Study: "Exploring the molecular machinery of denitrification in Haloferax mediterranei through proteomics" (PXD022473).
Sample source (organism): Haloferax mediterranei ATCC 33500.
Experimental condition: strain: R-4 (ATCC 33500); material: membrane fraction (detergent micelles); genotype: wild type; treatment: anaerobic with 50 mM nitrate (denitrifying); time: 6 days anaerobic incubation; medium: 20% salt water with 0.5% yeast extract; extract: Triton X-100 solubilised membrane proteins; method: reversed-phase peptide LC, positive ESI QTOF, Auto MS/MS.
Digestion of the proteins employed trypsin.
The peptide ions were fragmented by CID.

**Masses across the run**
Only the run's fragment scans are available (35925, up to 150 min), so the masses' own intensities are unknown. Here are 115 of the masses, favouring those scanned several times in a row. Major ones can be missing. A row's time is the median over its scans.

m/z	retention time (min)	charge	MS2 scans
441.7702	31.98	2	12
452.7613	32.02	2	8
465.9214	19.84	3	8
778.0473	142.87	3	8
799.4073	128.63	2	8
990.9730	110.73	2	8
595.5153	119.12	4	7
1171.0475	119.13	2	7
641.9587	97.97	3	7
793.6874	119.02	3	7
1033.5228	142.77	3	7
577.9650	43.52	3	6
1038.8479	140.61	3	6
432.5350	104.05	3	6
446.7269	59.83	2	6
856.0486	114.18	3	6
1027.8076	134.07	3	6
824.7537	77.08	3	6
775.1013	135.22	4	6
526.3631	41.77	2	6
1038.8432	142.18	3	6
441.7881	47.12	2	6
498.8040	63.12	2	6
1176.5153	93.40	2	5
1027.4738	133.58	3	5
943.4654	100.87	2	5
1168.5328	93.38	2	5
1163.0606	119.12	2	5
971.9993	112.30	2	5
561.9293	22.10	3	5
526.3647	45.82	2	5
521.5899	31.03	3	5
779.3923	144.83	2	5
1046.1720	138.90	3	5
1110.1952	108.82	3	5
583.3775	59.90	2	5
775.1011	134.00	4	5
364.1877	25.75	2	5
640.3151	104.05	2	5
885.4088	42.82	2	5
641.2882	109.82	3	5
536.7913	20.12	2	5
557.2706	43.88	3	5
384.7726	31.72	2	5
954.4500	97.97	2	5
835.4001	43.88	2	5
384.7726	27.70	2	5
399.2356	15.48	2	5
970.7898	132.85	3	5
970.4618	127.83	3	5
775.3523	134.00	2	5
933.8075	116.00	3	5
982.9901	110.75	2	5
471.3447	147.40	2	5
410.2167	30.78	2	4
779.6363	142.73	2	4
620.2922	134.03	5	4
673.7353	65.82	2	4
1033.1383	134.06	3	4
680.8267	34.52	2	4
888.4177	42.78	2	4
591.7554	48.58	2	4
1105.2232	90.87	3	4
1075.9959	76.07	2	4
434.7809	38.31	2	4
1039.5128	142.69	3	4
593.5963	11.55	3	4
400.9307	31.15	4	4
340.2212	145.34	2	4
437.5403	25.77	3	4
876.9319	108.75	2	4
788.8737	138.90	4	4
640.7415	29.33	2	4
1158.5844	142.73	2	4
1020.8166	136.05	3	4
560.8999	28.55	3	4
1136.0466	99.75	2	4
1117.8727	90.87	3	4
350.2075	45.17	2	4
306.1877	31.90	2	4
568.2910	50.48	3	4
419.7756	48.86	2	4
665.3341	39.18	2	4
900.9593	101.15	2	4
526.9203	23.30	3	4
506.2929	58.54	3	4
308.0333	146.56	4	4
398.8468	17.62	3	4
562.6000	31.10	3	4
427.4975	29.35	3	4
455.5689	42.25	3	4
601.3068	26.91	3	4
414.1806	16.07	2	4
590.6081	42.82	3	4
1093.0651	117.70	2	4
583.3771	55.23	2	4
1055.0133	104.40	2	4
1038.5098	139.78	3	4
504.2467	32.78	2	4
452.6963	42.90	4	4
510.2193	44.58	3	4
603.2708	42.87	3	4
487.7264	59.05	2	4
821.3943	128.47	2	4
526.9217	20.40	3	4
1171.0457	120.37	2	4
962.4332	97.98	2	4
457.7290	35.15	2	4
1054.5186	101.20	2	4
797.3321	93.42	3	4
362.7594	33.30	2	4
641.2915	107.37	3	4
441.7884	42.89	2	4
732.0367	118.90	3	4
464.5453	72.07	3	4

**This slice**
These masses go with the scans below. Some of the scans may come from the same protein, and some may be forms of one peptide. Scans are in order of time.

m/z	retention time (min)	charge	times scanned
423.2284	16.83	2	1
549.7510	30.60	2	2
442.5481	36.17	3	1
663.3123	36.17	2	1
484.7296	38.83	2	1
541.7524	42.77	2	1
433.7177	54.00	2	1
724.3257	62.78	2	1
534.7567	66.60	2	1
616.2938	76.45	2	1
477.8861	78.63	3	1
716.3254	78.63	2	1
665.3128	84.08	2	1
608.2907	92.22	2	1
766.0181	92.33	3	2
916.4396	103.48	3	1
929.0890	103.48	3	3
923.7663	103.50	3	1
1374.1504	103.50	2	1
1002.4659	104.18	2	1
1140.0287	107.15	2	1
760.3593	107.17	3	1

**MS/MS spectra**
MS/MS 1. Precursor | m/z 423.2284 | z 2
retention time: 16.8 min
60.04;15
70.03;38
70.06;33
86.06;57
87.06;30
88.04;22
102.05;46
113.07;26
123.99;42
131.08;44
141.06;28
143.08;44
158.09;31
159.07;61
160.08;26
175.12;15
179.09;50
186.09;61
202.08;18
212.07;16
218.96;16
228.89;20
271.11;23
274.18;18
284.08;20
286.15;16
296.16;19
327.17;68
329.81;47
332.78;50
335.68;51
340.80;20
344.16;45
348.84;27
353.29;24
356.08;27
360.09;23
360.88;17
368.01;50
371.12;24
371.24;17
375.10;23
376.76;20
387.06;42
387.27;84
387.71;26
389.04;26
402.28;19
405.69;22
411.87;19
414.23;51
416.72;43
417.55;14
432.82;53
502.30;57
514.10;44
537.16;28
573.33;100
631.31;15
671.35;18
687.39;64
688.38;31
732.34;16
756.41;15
Peptide call: ASNADLVR
Estimated confidence: 99%
Protein: ABC transporter substrate-binding protein (oppA, I3R270)
Ions assigned: 60.04 = Imm-S; 87.06 = Imm-N; 158.09 = y1-NH3; 159.07 = b2; 175.12 = y1; 274.18 = y2; 335.68 = y6-NH3²⁺; 344.16 = b4; 387.27 = y3; 387.71 = y7²⁺; 414.23 = precursor-H2O²⁺; 502.30 = y4; 573.33 = y5; 687.39 = y6; 756.41 = y7-H2O

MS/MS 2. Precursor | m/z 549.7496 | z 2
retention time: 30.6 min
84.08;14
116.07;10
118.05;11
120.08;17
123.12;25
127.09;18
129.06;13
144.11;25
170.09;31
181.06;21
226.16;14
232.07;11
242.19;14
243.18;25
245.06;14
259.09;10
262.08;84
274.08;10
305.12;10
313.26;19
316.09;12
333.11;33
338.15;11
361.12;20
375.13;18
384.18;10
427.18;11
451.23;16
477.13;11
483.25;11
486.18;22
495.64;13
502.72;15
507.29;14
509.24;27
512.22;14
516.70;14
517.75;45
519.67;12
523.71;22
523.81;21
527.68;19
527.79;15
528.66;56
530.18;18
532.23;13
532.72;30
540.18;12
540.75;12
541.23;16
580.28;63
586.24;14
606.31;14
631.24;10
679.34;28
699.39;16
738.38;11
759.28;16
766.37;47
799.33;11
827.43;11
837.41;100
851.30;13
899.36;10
Peptide call: NM(ox)ASVEEFR
Estimated confidence: 99%
Protein: ABC transporter substrate-binding protein (oppA, I3R270)
Ions assigned: 120.08 = Imm-F; 245.06 = b2-NH3; 262.08 = b2; 305.12 = a3; 316.09 = b3-NH3; 451.23 = y3; 517.75 = precursor-CH4SO²⁺; 540.75 = precursor-H2O²⁺; 541.23 = precursor-NH3²⁺; 580.28 = y4; 631.24 = b6-NH3; 679.34 = y5; 759.28 = b7-H2O; 766.37 = y6; 837.41 = y7

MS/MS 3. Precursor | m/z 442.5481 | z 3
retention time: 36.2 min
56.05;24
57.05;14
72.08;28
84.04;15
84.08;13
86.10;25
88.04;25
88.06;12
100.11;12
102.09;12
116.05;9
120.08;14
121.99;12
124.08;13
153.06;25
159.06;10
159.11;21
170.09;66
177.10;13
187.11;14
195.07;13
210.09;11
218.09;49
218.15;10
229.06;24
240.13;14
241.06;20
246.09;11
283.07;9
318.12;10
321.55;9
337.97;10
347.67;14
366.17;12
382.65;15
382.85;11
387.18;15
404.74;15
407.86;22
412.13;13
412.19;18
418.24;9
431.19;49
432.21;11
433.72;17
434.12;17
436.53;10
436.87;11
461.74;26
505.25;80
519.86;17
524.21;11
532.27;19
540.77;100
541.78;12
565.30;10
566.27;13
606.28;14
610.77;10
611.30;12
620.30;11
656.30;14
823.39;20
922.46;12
Peptide call: NMASVEEFRDK
Estimated confidence: 90%
Protein: ABC transporter substrate-binding protein (oppA, I3R270)
Ions assigned: 72.08 = Imm-V; 84.04 = Imm-E-H2O; 84.08 = Imm-K-NH3; 88.04 = Imm-D; 120.08 = Imm-F; 218.09 = a2; 229.06 = b2-NH3; 246.09 = b2; 347.67 = y5²⁺; 418.24 = y3; 436.87 = precursor-NH3³⁺; 461.74 = y7²⁺; 505.25 = y8²⁺; 532.27 = y9-NH3²⁺; 540.77 = y9²⁺; 565.30 = y4; 823.39 = y6; 922.46 = y7

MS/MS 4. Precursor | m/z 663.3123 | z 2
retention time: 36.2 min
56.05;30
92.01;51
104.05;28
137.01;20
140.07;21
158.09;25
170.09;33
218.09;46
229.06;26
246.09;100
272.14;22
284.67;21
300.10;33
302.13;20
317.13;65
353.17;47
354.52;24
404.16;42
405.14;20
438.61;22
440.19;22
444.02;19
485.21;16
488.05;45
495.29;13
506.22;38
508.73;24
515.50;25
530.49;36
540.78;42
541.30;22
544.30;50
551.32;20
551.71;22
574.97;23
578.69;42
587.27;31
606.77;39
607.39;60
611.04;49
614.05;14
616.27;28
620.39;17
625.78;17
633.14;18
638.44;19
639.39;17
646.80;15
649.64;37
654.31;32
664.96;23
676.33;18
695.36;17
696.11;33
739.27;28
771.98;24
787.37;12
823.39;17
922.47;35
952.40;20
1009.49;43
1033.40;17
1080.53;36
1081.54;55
The same neutral mass as scan 3, in a different charge state and at about the same time. The peaks in common include scan 3's b2, y6, y7 and y9²⁺.
Peptide call: NMASVEEFRDK
Estimated confidence: 50%
Protein: ABC transporter substrate-binding protein (oppA, I3R270), if the peptide is right
Ions assigned: 104.05 = Imm-M; 218.09 = a2; 229.06 = b2-NH3; 246.09 = b2; 300.10 = b3-NH3; 317.13 = b3; 404.16 = b4; 485.21 = b5-H2O; 540.78 = y9²⁺; 654.31 = precursor-H2O²⁺; 676.33 = y5-H2O; 823.39 = y6; 922.47 = y7; 1009.49 = y8; 1080.53 = y9

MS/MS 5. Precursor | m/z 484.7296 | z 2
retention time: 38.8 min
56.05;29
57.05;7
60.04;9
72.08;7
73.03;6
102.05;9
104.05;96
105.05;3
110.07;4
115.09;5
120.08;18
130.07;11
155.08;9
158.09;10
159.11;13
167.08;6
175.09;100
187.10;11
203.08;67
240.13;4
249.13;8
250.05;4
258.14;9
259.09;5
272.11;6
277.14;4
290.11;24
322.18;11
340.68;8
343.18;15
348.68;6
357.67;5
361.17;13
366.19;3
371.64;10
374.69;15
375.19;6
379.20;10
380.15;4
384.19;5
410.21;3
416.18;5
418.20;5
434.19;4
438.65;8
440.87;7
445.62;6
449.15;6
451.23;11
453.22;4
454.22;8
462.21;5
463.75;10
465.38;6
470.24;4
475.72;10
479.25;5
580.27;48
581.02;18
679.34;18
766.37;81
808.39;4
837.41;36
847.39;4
Compared with scan 2, this peptide measures about 130.04 Da lighter. The peaks in common include that scan's y3, y4, y5, y6 and y7.
Peptide call: MASVEEFR
Estimated confidence: 99%
Protein: ABC transporter substrate-binding protein (oppA, I3R270)
Ions assigned: 60.04 = Imm-S; 72.08 = Imm-V; 104.05 = Imm-M; 120.08 = Imm-F; 158.09 = y1-NH3; 175.09 = a2; 203.08 = b2; 258.14 = internal ASV; 259.09 = internal EE; 290.11 = b3; 322.18 = y2; 451.23 = y3; 475.72 = precursor-H2O²⁺; 580.27 = y4; 679.34 = y5; 766.37 = y6; 837.41 = y7

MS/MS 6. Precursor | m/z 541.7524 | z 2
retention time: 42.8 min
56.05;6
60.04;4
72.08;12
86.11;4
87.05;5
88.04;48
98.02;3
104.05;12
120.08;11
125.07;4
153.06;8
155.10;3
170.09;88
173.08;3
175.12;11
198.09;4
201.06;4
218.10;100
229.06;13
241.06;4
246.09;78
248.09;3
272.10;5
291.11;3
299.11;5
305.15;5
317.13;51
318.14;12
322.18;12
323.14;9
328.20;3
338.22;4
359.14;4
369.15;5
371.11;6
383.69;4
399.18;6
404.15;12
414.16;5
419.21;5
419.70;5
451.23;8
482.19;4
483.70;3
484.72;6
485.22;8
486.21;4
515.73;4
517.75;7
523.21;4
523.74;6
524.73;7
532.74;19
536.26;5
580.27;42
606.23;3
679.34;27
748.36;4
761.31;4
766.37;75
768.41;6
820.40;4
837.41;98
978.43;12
Compared with scan 2, the neutral mass is about 15.99 Da lighter. Shared peaks include that scan's y3, y4, y5, y6 and y7. Shifted by that mass: scan 2's b2 to 246.09.
Peptide call: NMASVEEFR
Estimated confidence: 99%
Protein: ABC transporter substrate-binding protein (oppA, I3R270)
Ions assigned: 60.04 = Imm-S; 72.08 = Imm-V; 104.05 = Imm-M; 120.08 = Imm-F; 218.10 = a2; 229.06 = b2-NH3; 246.09 = b2; 299.11 = b3-H2O; 317.13 = b3; 322.18 = y2; 383.69 = y6²⁺; 404.15 = b4; 419.21 = y7²⁺; 451.23 = y3; 484.72 = y8²⁺; 485.22 = b5-H2O; 486.21 = b5-NH3; 532.74 = precursor-H2O²⁺; 580.27 = y4; 679.34 = y5; 748.36 = y6-H2O; 761.31 = b7; 766.37 = y6; 837.41 = y7

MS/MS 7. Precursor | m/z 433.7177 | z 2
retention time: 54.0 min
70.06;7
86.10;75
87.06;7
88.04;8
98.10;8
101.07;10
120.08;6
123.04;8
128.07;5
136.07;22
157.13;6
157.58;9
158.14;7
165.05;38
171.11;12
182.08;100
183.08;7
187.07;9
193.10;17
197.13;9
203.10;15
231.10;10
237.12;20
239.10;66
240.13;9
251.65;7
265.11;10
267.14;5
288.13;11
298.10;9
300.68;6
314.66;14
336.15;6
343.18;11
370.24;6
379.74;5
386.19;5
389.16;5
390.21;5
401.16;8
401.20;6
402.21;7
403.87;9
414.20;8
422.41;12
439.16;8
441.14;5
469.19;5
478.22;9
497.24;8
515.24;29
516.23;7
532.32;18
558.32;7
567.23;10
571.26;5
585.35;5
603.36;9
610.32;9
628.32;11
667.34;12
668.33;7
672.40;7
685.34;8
Peptide call: TEGINIGY
Estimated confidence: 95%
Protein: ABC transporter substrate-binding protein (oppA, I3R270)
Ions assigned: 86.10 = Imm-L/I; 87.06 = Imm-N; 136.07 = Imm-Y; 171.11 = internal GI; 182.08 = y1; 187.07 = internal EG; 203.10 = a2; 231.10 = b2; 239.10 = y2; 401.20 = b4; 414.20 = internal EGIN; 497.24 = b5-H2O; 515.24 = b5; 610.32 = b6-H2O; 628.32 = b6; 667.34 = b7-H2O; 668.33 = b7-NH3; 685.34 = b7

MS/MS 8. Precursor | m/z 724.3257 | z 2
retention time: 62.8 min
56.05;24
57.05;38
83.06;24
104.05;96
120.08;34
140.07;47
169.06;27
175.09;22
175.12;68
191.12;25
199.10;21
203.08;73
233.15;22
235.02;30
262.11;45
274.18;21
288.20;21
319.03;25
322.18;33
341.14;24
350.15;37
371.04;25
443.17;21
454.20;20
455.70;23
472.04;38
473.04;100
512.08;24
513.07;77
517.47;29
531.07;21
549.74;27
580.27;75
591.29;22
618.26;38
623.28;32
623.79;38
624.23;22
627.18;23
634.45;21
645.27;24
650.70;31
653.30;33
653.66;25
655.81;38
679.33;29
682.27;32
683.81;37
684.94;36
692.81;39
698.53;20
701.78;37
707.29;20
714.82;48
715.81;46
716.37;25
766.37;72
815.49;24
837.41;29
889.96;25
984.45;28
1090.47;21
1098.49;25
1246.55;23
Compared with scan 2, this peptide measures about 349.15 Da heavier. Shared peaks include scan 2's y4, y5, y6 and y7.
Peptide call: MAFNM(ox)ASVEEFR
Estimated confidence: 99%
Protein: ABC transporter substrate-binding protein (oppA, I3R270)
Ions assigned: 104.05 = Imm-M; 120.08 = Imm-F; 175.09 = a2; 175.12 = y1; 203.08 = b2; 350.15 = b3; 549.74 = y9²⁺; 580.27 = y4; 623.28 = y10²⁺; 623.79 = y10²⁺ iso1; 679.33 = y5; 682.27 = b6; 715.81 = precursor-NH3²⁺; 766.37 = y6; 837.41 = y7; 984.45 = y8; 1098.49 = y9

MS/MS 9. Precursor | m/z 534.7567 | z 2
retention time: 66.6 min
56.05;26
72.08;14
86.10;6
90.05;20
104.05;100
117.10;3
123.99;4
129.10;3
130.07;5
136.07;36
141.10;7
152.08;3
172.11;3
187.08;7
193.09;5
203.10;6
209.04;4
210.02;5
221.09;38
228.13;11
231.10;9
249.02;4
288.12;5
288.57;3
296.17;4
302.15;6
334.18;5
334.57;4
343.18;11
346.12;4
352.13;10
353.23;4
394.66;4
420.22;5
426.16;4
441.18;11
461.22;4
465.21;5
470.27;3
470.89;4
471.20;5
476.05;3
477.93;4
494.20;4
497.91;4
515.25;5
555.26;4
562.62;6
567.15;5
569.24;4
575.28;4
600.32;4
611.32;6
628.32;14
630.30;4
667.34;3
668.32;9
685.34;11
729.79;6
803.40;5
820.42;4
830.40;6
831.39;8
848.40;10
Against scan 7, the neutral mass is about 202.08 Da heavier. The peaks in common include scan 7's b2, b5, b6 and b7. Moved by the same mass: that scan's y2 to 441.18 (y4 here).
Peptide call: TEGINIGYMA
Estimated confidence: 98%
Protein: ABC transporter substrate-binding protein (oppA, I3R270)
Ions assigned: 86.10 = Imm-L/I; 104.05 = Imm-M; 136.07 = Imm-Y; 203.10 = a2; 221.09 = y2; 228.13 = internal IN; 231.10 = b2; 288.12 = b3; 334.18 = internal IGY; 352.13 = internal GYM; 441.18 = y4; 465.21 = internal IGYM; 515.25 = b5; 628.32 = b6; 667.34 = b7-H2O; 668.32 = b7-NH3; 685.34 = b7; 820.42 = a8; 830.40 = b8-H2O; 831.39 = b8-NH3; 848.40 = b8

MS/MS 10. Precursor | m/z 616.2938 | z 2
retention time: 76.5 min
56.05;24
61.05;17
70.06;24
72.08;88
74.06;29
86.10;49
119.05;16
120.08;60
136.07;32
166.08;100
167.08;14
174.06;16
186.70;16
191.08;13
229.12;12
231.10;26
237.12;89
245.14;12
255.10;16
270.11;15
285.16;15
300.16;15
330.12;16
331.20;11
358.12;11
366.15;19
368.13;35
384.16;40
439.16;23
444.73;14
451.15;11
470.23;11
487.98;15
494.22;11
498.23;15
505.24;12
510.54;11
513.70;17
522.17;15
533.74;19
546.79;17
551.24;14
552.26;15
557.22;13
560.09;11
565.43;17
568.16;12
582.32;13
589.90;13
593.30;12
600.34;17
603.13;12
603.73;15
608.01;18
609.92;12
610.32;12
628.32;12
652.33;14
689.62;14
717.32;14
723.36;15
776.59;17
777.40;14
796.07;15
Peptide call: TEGINIGYM(ox)AF
Estimated confidence: 90%
Protein: ABC transporter substrate-binding protein (oppA, I3R270)
Ions assigned: 74.06 = a1; 86.10 = Imm-L/I; 120.08 = Imm-F; 136.07 = Imm-Y; 166.08 = y1; 231.10 = b2; 237.12 = y2; 270.11 = b3-H2O; 285.16 = internal GIN; 366.15 = y3-H2O; 384.16 = y3; 439.16 = internal GYM(ox)A; 600.34 = a6; 610.32 = b6-H2O; 628.32 = b6; 717.32 = y6

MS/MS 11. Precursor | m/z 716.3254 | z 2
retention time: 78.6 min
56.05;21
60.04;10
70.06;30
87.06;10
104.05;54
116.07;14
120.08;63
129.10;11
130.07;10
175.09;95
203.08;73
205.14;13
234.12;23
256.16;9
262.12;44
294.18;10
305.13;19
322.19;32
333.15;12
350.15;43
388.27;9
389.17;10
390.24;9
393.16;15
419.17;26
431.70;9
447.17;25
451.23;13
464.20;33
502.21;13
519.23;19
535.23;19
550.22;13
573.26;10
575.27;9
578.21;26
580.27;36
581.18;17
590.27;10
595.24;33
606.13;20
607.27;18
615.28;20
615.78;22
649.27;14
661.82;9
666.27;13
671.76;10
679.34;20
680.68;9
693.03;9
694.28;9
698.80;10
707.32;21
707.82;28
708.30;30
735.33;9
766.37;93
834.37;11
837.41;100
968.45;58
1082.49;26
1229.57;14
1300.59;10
Compared with scan 8, the neutral mass is about 16.00 Da lighter. The peaks in common include scan 8's b2, b3, y4, y5, y6 and y7. Shifted by that mass, divided by the ion's charge: scan 8's b6 to 666.27, y8 to 968.45, y9 to 1082.49, y10²⁺ to 615.28.
Peptide call: MAFNMASVEEFR
Estimated confidence: 99%
Protein: ABC transporter substrate-binding protein (oppA, I3R270)
Ions assigned: 60.04 = Imm-S; 87.06 = Imm-N; 104.05 = Imm-M; 120.08 = Imm-F; 175.09 = a2; 203.08 = b2; 234.12 = internal FN-CO; 262.12 = internal FN; 322.19 = y2; 333.15 = internal AFN; 350.15 = b3; 393.16 = internal FNM; 447.17 = b4-NH3; 451.23 = y3; 464.20 = b4; 578.21 = b5-NH3; 580.27 = y4; 595.24 = b5; 615.28 = y10²⁺; 615.78 = y10²⁺ iso1; 666.27 = b6; 679.34 = y5; 707.32 = precursor-H2O²⁺; 707.82 = precursor-H2O²⁺ iso1; 766.37 = y6; 837.41 = y7; 968.45 = y8; 1082.49 = y9; 1229.57 = y10; 1300.59 = y11

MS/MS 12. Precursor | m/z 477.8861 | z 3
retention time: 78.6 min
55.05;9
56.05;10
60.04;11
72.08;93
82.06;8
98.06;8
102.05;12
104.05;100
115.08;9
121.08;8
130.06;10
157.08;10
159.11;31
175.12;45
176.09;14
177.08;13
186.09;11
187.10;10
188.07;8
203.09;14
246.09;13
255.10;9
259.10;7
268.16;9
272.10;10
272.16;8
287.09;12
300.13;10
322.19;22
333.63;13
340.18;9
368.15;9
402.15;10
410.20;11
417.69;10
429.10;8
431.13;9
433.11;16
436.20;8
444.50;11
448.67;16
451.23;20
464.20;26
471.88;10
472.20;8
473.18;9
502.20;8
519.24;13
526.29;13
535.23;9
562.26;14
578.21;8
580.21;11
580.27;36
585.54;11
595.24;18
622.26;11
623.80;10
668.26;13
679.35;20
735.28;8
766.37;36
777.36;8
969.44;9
The same neutral mass as scan 11, in a different charge state and at about the same time. The peaks in common include scan 11's b2, b4, b5, y2, y3, y4, y5 and y6.
Peptide call: MAFNMASVEEFR
Estimated confidence: 99%
Protein: ABC transporter substrate-binding protein (oppA, I3R270)
Ions assigned: 60.04 = Imm-S; 72.08 = Imm-V; 104.05 = Imm-M; 175.12 = y1; 203.09 = b2; 246.09 = internal NM; 322.19 = y2; 340.18 = y5²⁺; 410.20 = y7-H2O²⁺; 451.23 = y3; 464.20 = b4; 471.88 = precursor-H2O³⁺; 472.20 = precursor-NH3³⁺; 562.26 = y4-H2O; 578.21 = b5-NH3; 580.27 = y4; 595.24 = b5; 679.35 = y5; 735.28 = b7-H2O; 766.37 = y6

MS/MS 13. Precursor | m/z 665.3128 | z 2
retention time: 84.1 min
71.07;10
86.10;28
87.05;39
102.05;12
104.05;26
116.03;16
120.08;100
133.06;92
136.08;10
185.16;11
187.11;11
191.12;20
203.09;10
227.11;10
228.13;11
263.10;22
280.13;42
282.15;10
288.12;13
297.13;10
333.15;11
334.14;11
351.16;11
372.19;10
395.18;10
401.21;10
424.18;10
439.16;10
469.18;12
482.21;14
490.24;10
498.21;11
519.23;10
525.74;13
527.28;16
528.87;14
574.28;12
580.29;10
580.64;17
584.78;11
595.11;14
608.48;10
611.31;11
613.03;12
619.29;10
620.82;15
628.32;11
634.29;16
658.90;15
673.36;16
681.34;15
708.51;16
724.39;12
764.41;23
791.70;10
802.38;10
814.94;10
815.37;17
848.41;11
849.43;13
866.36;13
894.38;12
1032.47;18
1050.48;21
Against scan 9, the neutral mass is about 261.11 Da heavier. Recurring here: that scan's b3, b6 and b8. Shifted by that mass: scan 9's y2 to 482.21 (y4 here).
Peptide call: TEGINIGYMAFN
Estimated confidence: 99%
Protein: ABC transporter substrate-binding protein (oppA, I3R270)
Ions assigned: 86.10 = Imm-L/I; 87.05 = Imm-N; 102.05 = Imm-E; 104.05 = Imm-M; 116.03 = y1-NH3; 120.08 = Imm-F; 133.06 = y1; 136.08 = Imm-Y; 263.10 = y2-NH3; 280.13 = y2; 288.12 = b3; 334.14 = y3-NH3; 351.16 = y3; 401.21 = b4; 482.21 = y4; 611.31 = b6-NH3; 628.32 = b6; 815.37 = y7; 848.41 = b8; 1032.47 = b10-H2O; 1050.48 = b10

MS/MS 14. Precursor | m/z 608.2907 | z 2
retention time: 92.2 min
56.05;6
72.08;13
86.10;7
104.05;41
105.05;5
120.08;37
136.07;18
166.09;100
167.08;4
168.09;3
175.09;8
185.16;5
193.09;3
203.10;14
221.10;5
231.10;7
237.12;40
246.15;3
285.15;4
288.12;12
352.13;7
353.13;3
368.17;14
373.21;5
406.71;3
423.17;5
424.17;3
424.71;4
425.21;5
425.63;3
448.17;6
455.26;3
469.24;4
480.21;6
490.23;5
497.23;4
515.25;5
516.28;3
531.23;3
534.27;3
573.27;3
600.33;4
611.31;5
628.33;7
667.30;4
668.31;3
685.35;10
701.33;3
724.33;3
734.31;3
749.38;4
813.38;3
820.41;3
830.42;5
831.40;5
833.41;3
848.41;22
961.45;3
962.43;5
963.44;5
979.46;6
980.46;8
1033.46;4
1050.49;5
Compared with scan 10, this peptide measures about 16.01 Da lighter. Shared peaks include that scan's b2, b6, y1 and y2. Moved by the same mass: that scan's y6 to 701.33.
Peptide call: TEGINIGYMAF
Estimated confidence: 99%
Protein: ABC transporter substrate-binding protein (oppA, I3R270)
Ions assigned: 86.10 = Imm-L/I; 104.05 = Imm-M; 120.08 = Imm-F; 136.07 = Imm-Y; 166.09 = y1; 231.10 = b2; 237.12 = y2; 288.12 = b3; 368.17 = y3; 423.17 = internal GYMA; 497.23 = b5-H2O; 515.25 = b5; 531.23 = y4; 611.31 = b6-NH3; 628.33 = b6; 668.31 = b7-NH3; 685.35 = b7; 701.33 = y6; 820.41 = a8; 830.42 = b8-H2O; 831.40 = b8-NH3; 848.41 = b8; 961.45 = b9-H2O; 962.43 = b9-NH3; 979.46 = b9; 1033.46 = b10-NH3; 1050.49 = b10

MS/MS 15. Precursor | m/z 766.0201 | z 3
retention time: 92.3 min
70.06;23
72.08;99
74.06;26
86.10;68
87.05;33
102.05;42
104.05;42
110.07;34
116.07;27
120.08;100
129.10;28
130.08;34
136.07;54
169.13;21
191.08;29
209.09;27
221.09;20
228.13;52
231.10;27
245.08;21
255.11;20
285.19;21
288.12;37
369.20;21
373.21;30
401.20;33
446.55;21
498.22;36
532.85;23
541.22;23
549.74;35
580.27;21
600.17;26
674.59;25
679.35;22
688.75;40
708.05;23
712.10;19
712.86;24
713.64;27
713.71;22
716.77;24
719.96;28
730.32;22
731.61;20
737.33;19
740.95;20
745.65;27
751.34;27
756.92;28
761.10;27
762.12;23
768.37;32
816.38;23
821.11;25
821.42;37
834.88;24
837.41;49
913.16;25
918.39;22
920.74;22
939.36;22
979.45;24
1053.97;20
Peptide call: TEGINIGYMAFNM(ox)ASVEEFR via the M+1 peak
Estimated confidence: 60%
Other candidates: TEGINIGYMAFN(deam)M(ox)ASVEEFR 5%
Protein: ABC transporter substrate-binding protein (oppA, I3R270), if the peptide is right
Ions assigned (best match): 72.08 = Imm-V; 74.06 = a1; 86.10 = Imm-L/I; 87.05 = Imm-N; 102.05 = Imm-E; 104.05 = Imm-M; 120.08 = Imm-F; 136.07 = Imm-Y; 231.10 = b2; 288.12 = b3; 373.21 = a4; 401.20 = b4; 498.22 = b5-NH3; 549.74 = y9²⁺; 580.27 = y4; 679.35 = y5; 837.41 = y7; 979.45 = b9

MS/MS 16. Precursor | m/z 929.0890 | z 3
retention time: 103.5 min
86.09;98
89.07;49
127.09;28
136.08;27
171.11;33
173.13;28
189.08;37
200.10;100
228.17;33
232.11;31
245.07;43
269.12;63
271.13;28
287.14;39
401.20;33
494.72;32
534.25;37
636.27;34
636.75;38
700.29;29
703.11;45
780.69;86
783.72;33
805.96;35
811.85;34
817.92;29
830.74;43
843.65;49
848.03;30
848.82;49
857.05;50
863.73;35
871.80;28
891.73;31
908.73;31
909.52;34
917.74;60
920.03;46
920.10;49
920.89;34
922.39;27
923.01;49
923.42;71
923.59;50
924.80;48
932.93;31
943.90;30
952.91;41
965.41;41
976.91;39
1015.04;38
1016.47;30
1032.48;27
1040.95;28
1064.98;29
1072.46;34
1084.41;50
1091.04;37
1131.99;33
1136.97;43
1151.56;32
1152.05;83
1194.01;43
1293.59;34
Peptide call: no reliable match

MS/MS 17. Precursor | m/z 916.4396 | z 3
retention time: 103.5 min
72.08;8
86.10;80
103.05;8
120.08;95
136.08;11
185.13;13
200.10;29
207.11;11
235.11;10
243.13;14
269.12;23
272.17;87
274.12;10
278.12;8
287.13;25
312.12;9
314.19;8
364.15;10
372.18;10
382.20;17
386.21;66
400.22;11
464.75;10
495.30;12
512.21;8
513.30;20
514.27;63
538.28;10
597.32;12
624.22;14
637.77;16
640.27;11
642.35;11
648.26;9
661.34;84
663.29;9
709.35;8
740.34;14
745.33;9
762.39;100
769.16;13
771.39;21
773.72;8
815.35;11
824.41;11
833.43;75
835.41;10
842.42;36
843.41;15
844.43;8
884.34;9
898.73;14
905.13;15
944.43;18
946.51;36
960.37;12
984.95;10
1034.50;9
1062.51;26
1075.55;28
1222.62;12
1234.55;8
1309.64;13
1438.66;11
Peptide call: AQSLLEEAGYGDGFSFELATFQNPR
Estimated confidence: 99%
Protein: ABC transporter substrate-binding protein (oppA, I3R270)
Ions assigned: 86.10 = Imm-L/I; 120.08 = Imm-F; 136.08 = Imm-Y; 185.13 = internal LA; 200.10 = b2; 207.11 = internal FS-CO; 235.11 = internal FS; 243.13 = internal LE; 269.12 = b3-H2O; 272.17 = y2; 287.13 = b3; 372.18 = internal LEE; 382.20 = b4-H2O; 386.21 = y3; 400.22 = b4; 464.75 = y8-H2O²⁺; 495.30 = b5-H2O; 513.30 = b5; 514.27 = y4; 538.28 = y9²⁺; 642.35 = b6; 661.34 = y5; 762.39 = y6; 771.39 = b7; 824.41 = b8-H2O; 833.43 = y7; 842.42 = b8; 843.41 = y15²⁺; 944.43 = y17-H2O²⁺; 946.51 = y8; 1062.51 = b10; 1075.55 = y9; 1222.62 = y10; 1234.55 = b12; 1309.64 = y11; 1438.66 = b14

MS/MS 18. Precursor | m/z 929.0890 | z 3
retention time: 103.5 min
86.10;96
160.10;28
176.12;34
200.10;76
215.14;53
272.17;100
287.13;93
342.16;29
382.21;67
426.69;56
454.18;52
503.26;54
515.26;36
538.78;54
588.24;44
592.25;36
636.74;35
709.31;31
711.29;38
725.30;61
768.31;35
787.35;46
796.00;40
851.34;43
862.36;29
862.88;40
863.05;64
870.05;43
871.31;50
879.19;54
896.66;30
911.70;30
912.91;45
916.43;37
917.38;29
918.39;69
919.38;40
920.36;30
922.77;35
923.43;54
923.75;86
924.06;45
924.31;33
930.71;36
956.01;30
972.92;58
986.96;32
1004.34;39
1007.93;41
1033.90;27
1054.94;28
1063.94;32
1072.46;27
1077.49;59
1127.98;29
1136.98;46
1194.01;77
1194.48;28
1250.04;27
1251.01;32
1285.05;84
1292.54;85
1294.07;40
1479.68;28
Peptide call: AQSLLEEAGYGDGFSFELATFQNPR, carrying a calcium ion in place of two protons (+37.947 Da) at an undetermined site
Estimated confidence: 30%
Protein: ABC transporter substrate-binding protein (oppA, I3R270), if the peptide is right
Ions assigned: 86.10 = Imm-L/I; 200.10 = b2; 272.17 = y2; 287.13 = b3; 382.21 = b4-H2O; 862.36 = y15²⁺; 923.43 = precursor-NH3³⁺; 1007.93 = y18²⁺; 1063.94 = y19-NH3²⁺; 1072.46 = y19²⁺; 1127.98 = y20-H2O²⁺; 1136.98 = y20²⁺; 1250.04 = y22²⁺; 1285.05 = y23-NH3²⁺

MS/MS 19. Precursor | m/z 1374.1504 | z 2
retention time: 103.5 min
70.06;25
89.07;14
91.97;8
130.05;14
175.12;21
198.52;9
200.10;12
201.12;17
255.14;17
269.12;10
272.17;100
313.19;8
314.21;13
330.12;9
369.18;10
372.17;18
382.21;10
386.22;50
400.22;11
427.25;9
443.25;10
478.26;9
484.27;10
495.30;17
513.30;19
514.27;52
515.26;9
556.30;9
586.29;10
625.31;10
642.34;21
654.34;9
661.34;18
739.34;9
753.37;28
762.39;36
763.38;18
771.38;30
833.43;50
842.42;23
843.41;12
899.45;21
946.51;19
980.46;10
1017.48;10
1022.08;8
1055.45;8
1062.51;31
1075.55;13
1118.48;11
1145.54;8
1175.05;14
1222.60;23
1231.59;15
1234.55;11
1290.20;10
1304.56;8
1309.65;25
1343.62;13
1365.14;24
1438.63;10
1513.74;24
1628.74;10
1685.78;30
The same neutral mass as scan 17, in a different charge state and at about the same time. Recurring here: that scan's y3, y4, y5, y6, y7, y8, y9 and y11.
Peptide call: AQSLLEEAGYGDGFSFELATFQNPR
Estimated confidence: 99%
Protein: ABC transporter substrate-binding protein (oppA, I3R270)
Ions assigned: 70.06 = Imm-P; 175.12 = y1; 200.10 = b2; 201.12 = internal SL; 255.14 = y2-NH3; 269.12 = b3-H2O; 272.17 = y2; 314.21 = internal SLL; 369.18 = y3-NH3; 382.21 = b4-H2O; 386.22 = y3; 400.22 = b4; 443.25 = internal SLLE; 513.30 = b5; 514.27 = y4; 625.31 = b6-NH3; 642.34 = b6; 661.34 = y5; 753.37 = b7-H2O; 762.39 = y6; 771.38 = b7; 833.43 = y7; 842.42 = b8; 899.45 = b9; 946.51 = y8; 1062.51 = b10; 1075.55 = y9; 1234.55 = b12; 1309.65 = y11; 1365.14 = precursor-H2O²⁺; 1438.63 = b14; 1513.74 = y13; 1628.74 = y14; 1685.78 = y15

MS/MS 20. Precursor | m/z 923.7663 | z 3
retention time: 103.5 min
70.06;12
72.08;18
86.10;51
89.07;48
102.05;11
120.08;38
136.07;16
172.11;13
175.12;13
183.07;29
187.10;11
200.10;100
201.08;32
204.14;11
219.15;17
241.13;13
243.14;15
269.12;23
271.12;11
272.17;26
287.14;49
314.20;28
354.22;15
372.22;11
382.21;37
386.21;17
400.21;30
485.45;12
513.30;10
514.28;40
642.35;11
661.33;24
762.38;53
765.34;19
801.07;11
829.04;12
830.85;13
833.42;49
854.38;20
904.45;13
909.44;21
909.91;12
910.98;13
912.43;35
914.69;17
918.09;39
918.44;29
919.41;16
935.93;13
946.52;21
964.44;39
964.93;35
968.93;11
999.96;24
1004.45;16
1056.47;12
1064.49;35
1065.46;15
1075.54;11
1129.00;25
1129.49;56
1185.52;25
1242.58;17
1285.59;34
Against scan 17, this peptide measures about 21.98 Da heavier. Shared peaks include scan 17's y2, y3, y4, y5, y6, y7, y8 and y9. Shifted by that mass, divided by the ion's charge: scan 17's y15²⁺ to 854.38.
Peptide call: AQSLLEEAGYGDGFSFELATFQNPR with a sodium ion in place of a proton (+21.982 Da); the site is not settled
Estimated confidence: 90%
Protein: ABC transporter substrate-binding protein (oppA, I3R270)
Ions assigned: 70.06 = Imm-P; 86.10 = Imm-L/I; 120.08 = Imm-F; 136.07 = Imm-Y; 172.11 = a2; 175.12 = y1; 183.07 = b2-NH3; 200.10 = b2; 243.14 = internal LE; 269.12 = b3-H2O; 272.17 = y2; 287.14 = b3; 372.22 = a4; 382.21 = b4-H2O; 386.21 = y3; 400.21 = b4; 513.30 = b5; 514.28 = y4; 642.35 = b6; 661.33 = y5; 762.38 = y6; 833.42 = y7; 854.38 = y15²⁺; 918.09 = precursor-NH3³⁺; 935.93 = y16²⁺; 946.52 = y8; 964.44 = y17²⁺; 999.96 = y18²⁺; 1064.49 = y19²⁺; 1075.54 = y9; 1129.00 = y20²⁺; 1129.49 = y20²⁺ iso1; 1185.52 = y21²⁺; 1285.59 = y23²⁺

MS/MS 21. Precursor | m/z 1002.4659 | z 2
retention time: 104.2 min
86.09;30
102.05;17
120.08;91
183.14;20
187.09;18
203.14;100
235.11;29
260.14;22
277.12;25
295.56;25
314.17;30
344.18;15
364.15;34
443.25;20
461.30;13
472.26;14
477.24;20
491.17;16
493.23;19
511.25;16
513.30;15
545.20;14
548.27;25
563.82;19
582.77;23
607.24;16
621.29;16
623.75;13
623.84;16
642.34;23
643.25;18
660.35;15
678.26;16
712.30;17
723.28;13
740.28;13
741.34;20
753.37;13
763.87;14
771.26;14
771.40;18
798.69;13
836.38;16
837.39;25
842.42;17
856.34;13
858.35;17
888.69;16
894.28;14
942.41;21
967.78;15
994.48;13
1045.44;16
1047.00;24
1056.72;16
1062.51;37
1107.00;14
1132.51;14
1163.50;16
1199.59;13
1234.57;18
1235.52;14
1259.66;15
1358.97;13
Compared with scan 19, the neutral mass is about 743.37 Da lighter. Shared peaks include that scan's b5, b6, b7, b8, b10 and b12. Shifted by that mass: that scan's y8 to 203.14 (y2 here), y15 to 942.41 (y9 here).
Peptide call: AQSLLEEAGYGDGFSFELA
Estimated confidence: 80%
Protein: ABC transporter substrate-binding protein (oppA, I3R270), if the peptide is right
Ions assigned: 86.09 = Imm-L/I; 120.08 = Imm-F; 203.14 = y2; 314.17 = y3-H2O; 364.15 = internal SFE; 443.25 = internal SLLE; 513.30 = b5; 548.27 = y5-H2O; 642.34 = b6; 753.37 = b7-H2O; 771.40 = b7; 842.42 = b8; 942.41 = y9; 1062.51 = b10; 1234.57 = b12

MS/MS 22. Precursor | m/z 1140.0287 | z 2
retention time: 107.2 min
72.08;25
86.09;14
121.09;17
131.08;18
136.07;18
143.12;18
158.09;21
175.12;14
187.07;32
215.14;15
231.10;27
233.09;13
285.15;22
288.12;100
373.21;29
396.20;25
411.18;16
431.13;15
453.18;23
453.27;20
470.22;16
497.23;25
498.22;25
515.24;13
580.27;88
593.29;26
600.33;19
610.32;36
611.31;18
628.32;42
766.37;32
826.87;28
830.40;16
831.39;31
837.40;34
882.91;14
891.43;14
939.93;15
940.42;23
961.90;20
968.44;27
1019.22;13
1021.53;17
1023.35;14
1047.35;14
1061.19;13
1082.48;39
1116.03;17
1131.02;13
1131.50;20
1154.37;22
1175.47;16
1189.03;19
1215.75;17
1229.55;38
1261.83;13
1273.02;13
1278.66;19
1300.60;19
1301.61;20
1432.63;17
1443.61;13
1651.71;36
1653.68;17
Compared with scan 12, the neutral mass is about 847.41 Da heavier. Shared peaks include that scan's y1, y4 and y6.
Peptide call: TEGINIGYMAFNMASVEEFR
Estimated confidence: 99%
Protein: ABC transporter substrate-binding protein (oppA, I3R270)
Ions assigned: 72.08 = Imm-V; 86.09 = Imm-L/I; 136.07 = Imm-Y; 158.09 = y1-NH3; 175.12 = y1; 187.07 = internal EG; 231.10 = b2; 285.15 = internal GIN; 288.12 = b3; 497.23 = b5-H2O; 498.22 = b5-NH3; 515.24 = b5; 580.27 = y4; 610.32 = b6-H2O; 611.31 = b6-NH3; 628.32 = b6; 766.37 = y6; 830.40 = b8-H2O; 831.39 = b8-NH3; 837.40 = y7; 882.91 = y15²⁺; 939.93 = y16²⁺; 968.44 = y8; 1082.48 = y9; 1131.02 = precursor-H2O²⁺; 1131.50 = precursor-NH3²⁺; 1229.55 = y10; 1300.60 = y11; 1301.61 = y11 iso1; 1651.71 = y14

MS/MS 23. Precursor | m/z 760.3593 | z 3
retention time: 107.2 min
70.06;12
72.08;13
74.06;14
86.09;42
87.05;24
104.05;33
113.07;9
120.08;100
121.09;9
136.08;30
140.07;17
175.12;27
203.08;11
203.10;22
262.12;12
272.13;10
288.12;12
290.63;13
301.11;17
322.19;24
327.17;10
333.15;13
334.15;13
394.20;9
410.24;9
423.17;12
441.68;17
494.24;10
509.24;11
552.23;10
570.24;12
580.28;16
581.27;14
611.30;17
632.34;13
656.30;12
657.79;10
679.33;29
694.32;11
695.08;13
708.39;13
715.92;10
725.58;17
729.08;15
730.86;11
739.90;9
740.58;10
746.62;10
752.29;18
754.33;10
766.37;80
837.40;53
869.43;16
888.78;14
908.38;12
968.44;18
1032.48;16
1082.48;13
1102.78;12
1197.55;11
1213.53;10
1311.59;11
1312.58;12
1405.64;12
The same neutral mass as scan 22, in a different charge state and at about the same time. Shared peaks include scan 22's b3, y1, y4, y6, y7, y8 and y9.
Peptide call: TEGINIGYMAFNMASVEEFR
Estimated confidence: 90%
Protein: ABC transporter substrate-binding protein (oppA, I3R270)
Ions assigned: 72.08 = Imm-V; 74.06 = a1; 86.09 = Imm-L/I; 87.05 = Imm-N; 104.05 = Imm-M; 120.08 = Imm-F; 136.08 = Imm-Y; 175.12 = y1; 203.10 = a2; 288.12 = b3; 290.63 = y4²⁺; 333.15 = internal AFN; 580.28 = y4; 611.30 = b6-NH3; 679.33 = y5; 754.33 = precursor-H2O³⁺; 766.37 = y6; 837.40 = y7; 968.44 = y8; 1032.48 = b10-H2O; 1082.48 = y9; 1197.55 = b11; 1311.59 = b12; 1312.58 = b12 iso1

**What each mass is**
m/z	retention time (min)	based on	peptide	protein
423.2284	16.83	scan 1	ASNADLVR	oppA
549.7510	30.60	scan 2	NM(ox)ASVEEFR	oppA
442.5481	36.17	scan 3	NMASVEEFRDK	oppA
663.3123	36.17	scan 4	NMASVEEFRDK (uncertain)	oppA, if the peptide is right
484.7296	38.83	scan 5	MASVEEFR	oppA
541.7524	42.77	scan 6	NMASVEEFR	oppA
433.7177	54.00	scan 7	TEGINIGY	oppA
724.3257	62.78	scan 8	MAFNM(ox)ASVEEFR	oppA
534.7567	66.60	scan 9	TEGINIGYMA	oppA
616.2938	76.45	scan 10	TEGINIGYM(ox)AF	oppA
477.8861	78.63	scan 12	MAFNMASVEEFR	oppA
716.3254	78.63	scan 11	MAFNMASVEEFR	oppA
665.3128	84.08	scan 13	TEGINIGYMAFN	oppA
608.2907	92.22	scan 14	TEGINIGYMAF	oppA
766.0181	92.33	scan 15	TEGINIGYMAFNM(ox)ASVEEFR via the M+1 peak (uncertain)	oppA, if the peptide is right
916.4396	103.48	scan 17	AQSLLEEAGYGDGFSFELATFQNPR	oppA
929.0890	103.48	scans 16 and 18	AQSLLEEAGYGDGFSFELATFQNPR plus a calcium ion in place of two protons (+37.947 Da), site not determined (only a guess)	oppA, if the peptide is right
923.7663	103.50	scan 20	AQSLLEEAGYGDGFSFELATFQNPR, carrying a sodium ion in place of a proton (+21.982 Da) at an undetermined site	oppA
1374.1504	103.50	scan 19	AQSLLEEAGYGDGFSFELATFQNPR	oppA
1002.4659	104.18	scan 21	AQSLLEEAGYGDGFSFELA (uncertain)	oppA, if the peptide is right
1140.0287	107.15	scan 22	TEGINIGYMAFNMASVEEFR	oppA
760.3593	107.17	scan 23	TEGINIGYMAFNMASVEEFR	oppA

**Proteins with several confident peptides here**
- Scans 1, 2, 3, 5, 6, 7, 8, 9, 10, 11, 12, 13, 14, 17, 19, 20, 22 and 23: 11 peptides of ABC transporter substrate-binding protein (oppA, I3R270). These scans cover residues 298-327 and 379-403 of its 572 residues. Scans 4, 15, 18 and 21 may belong here too.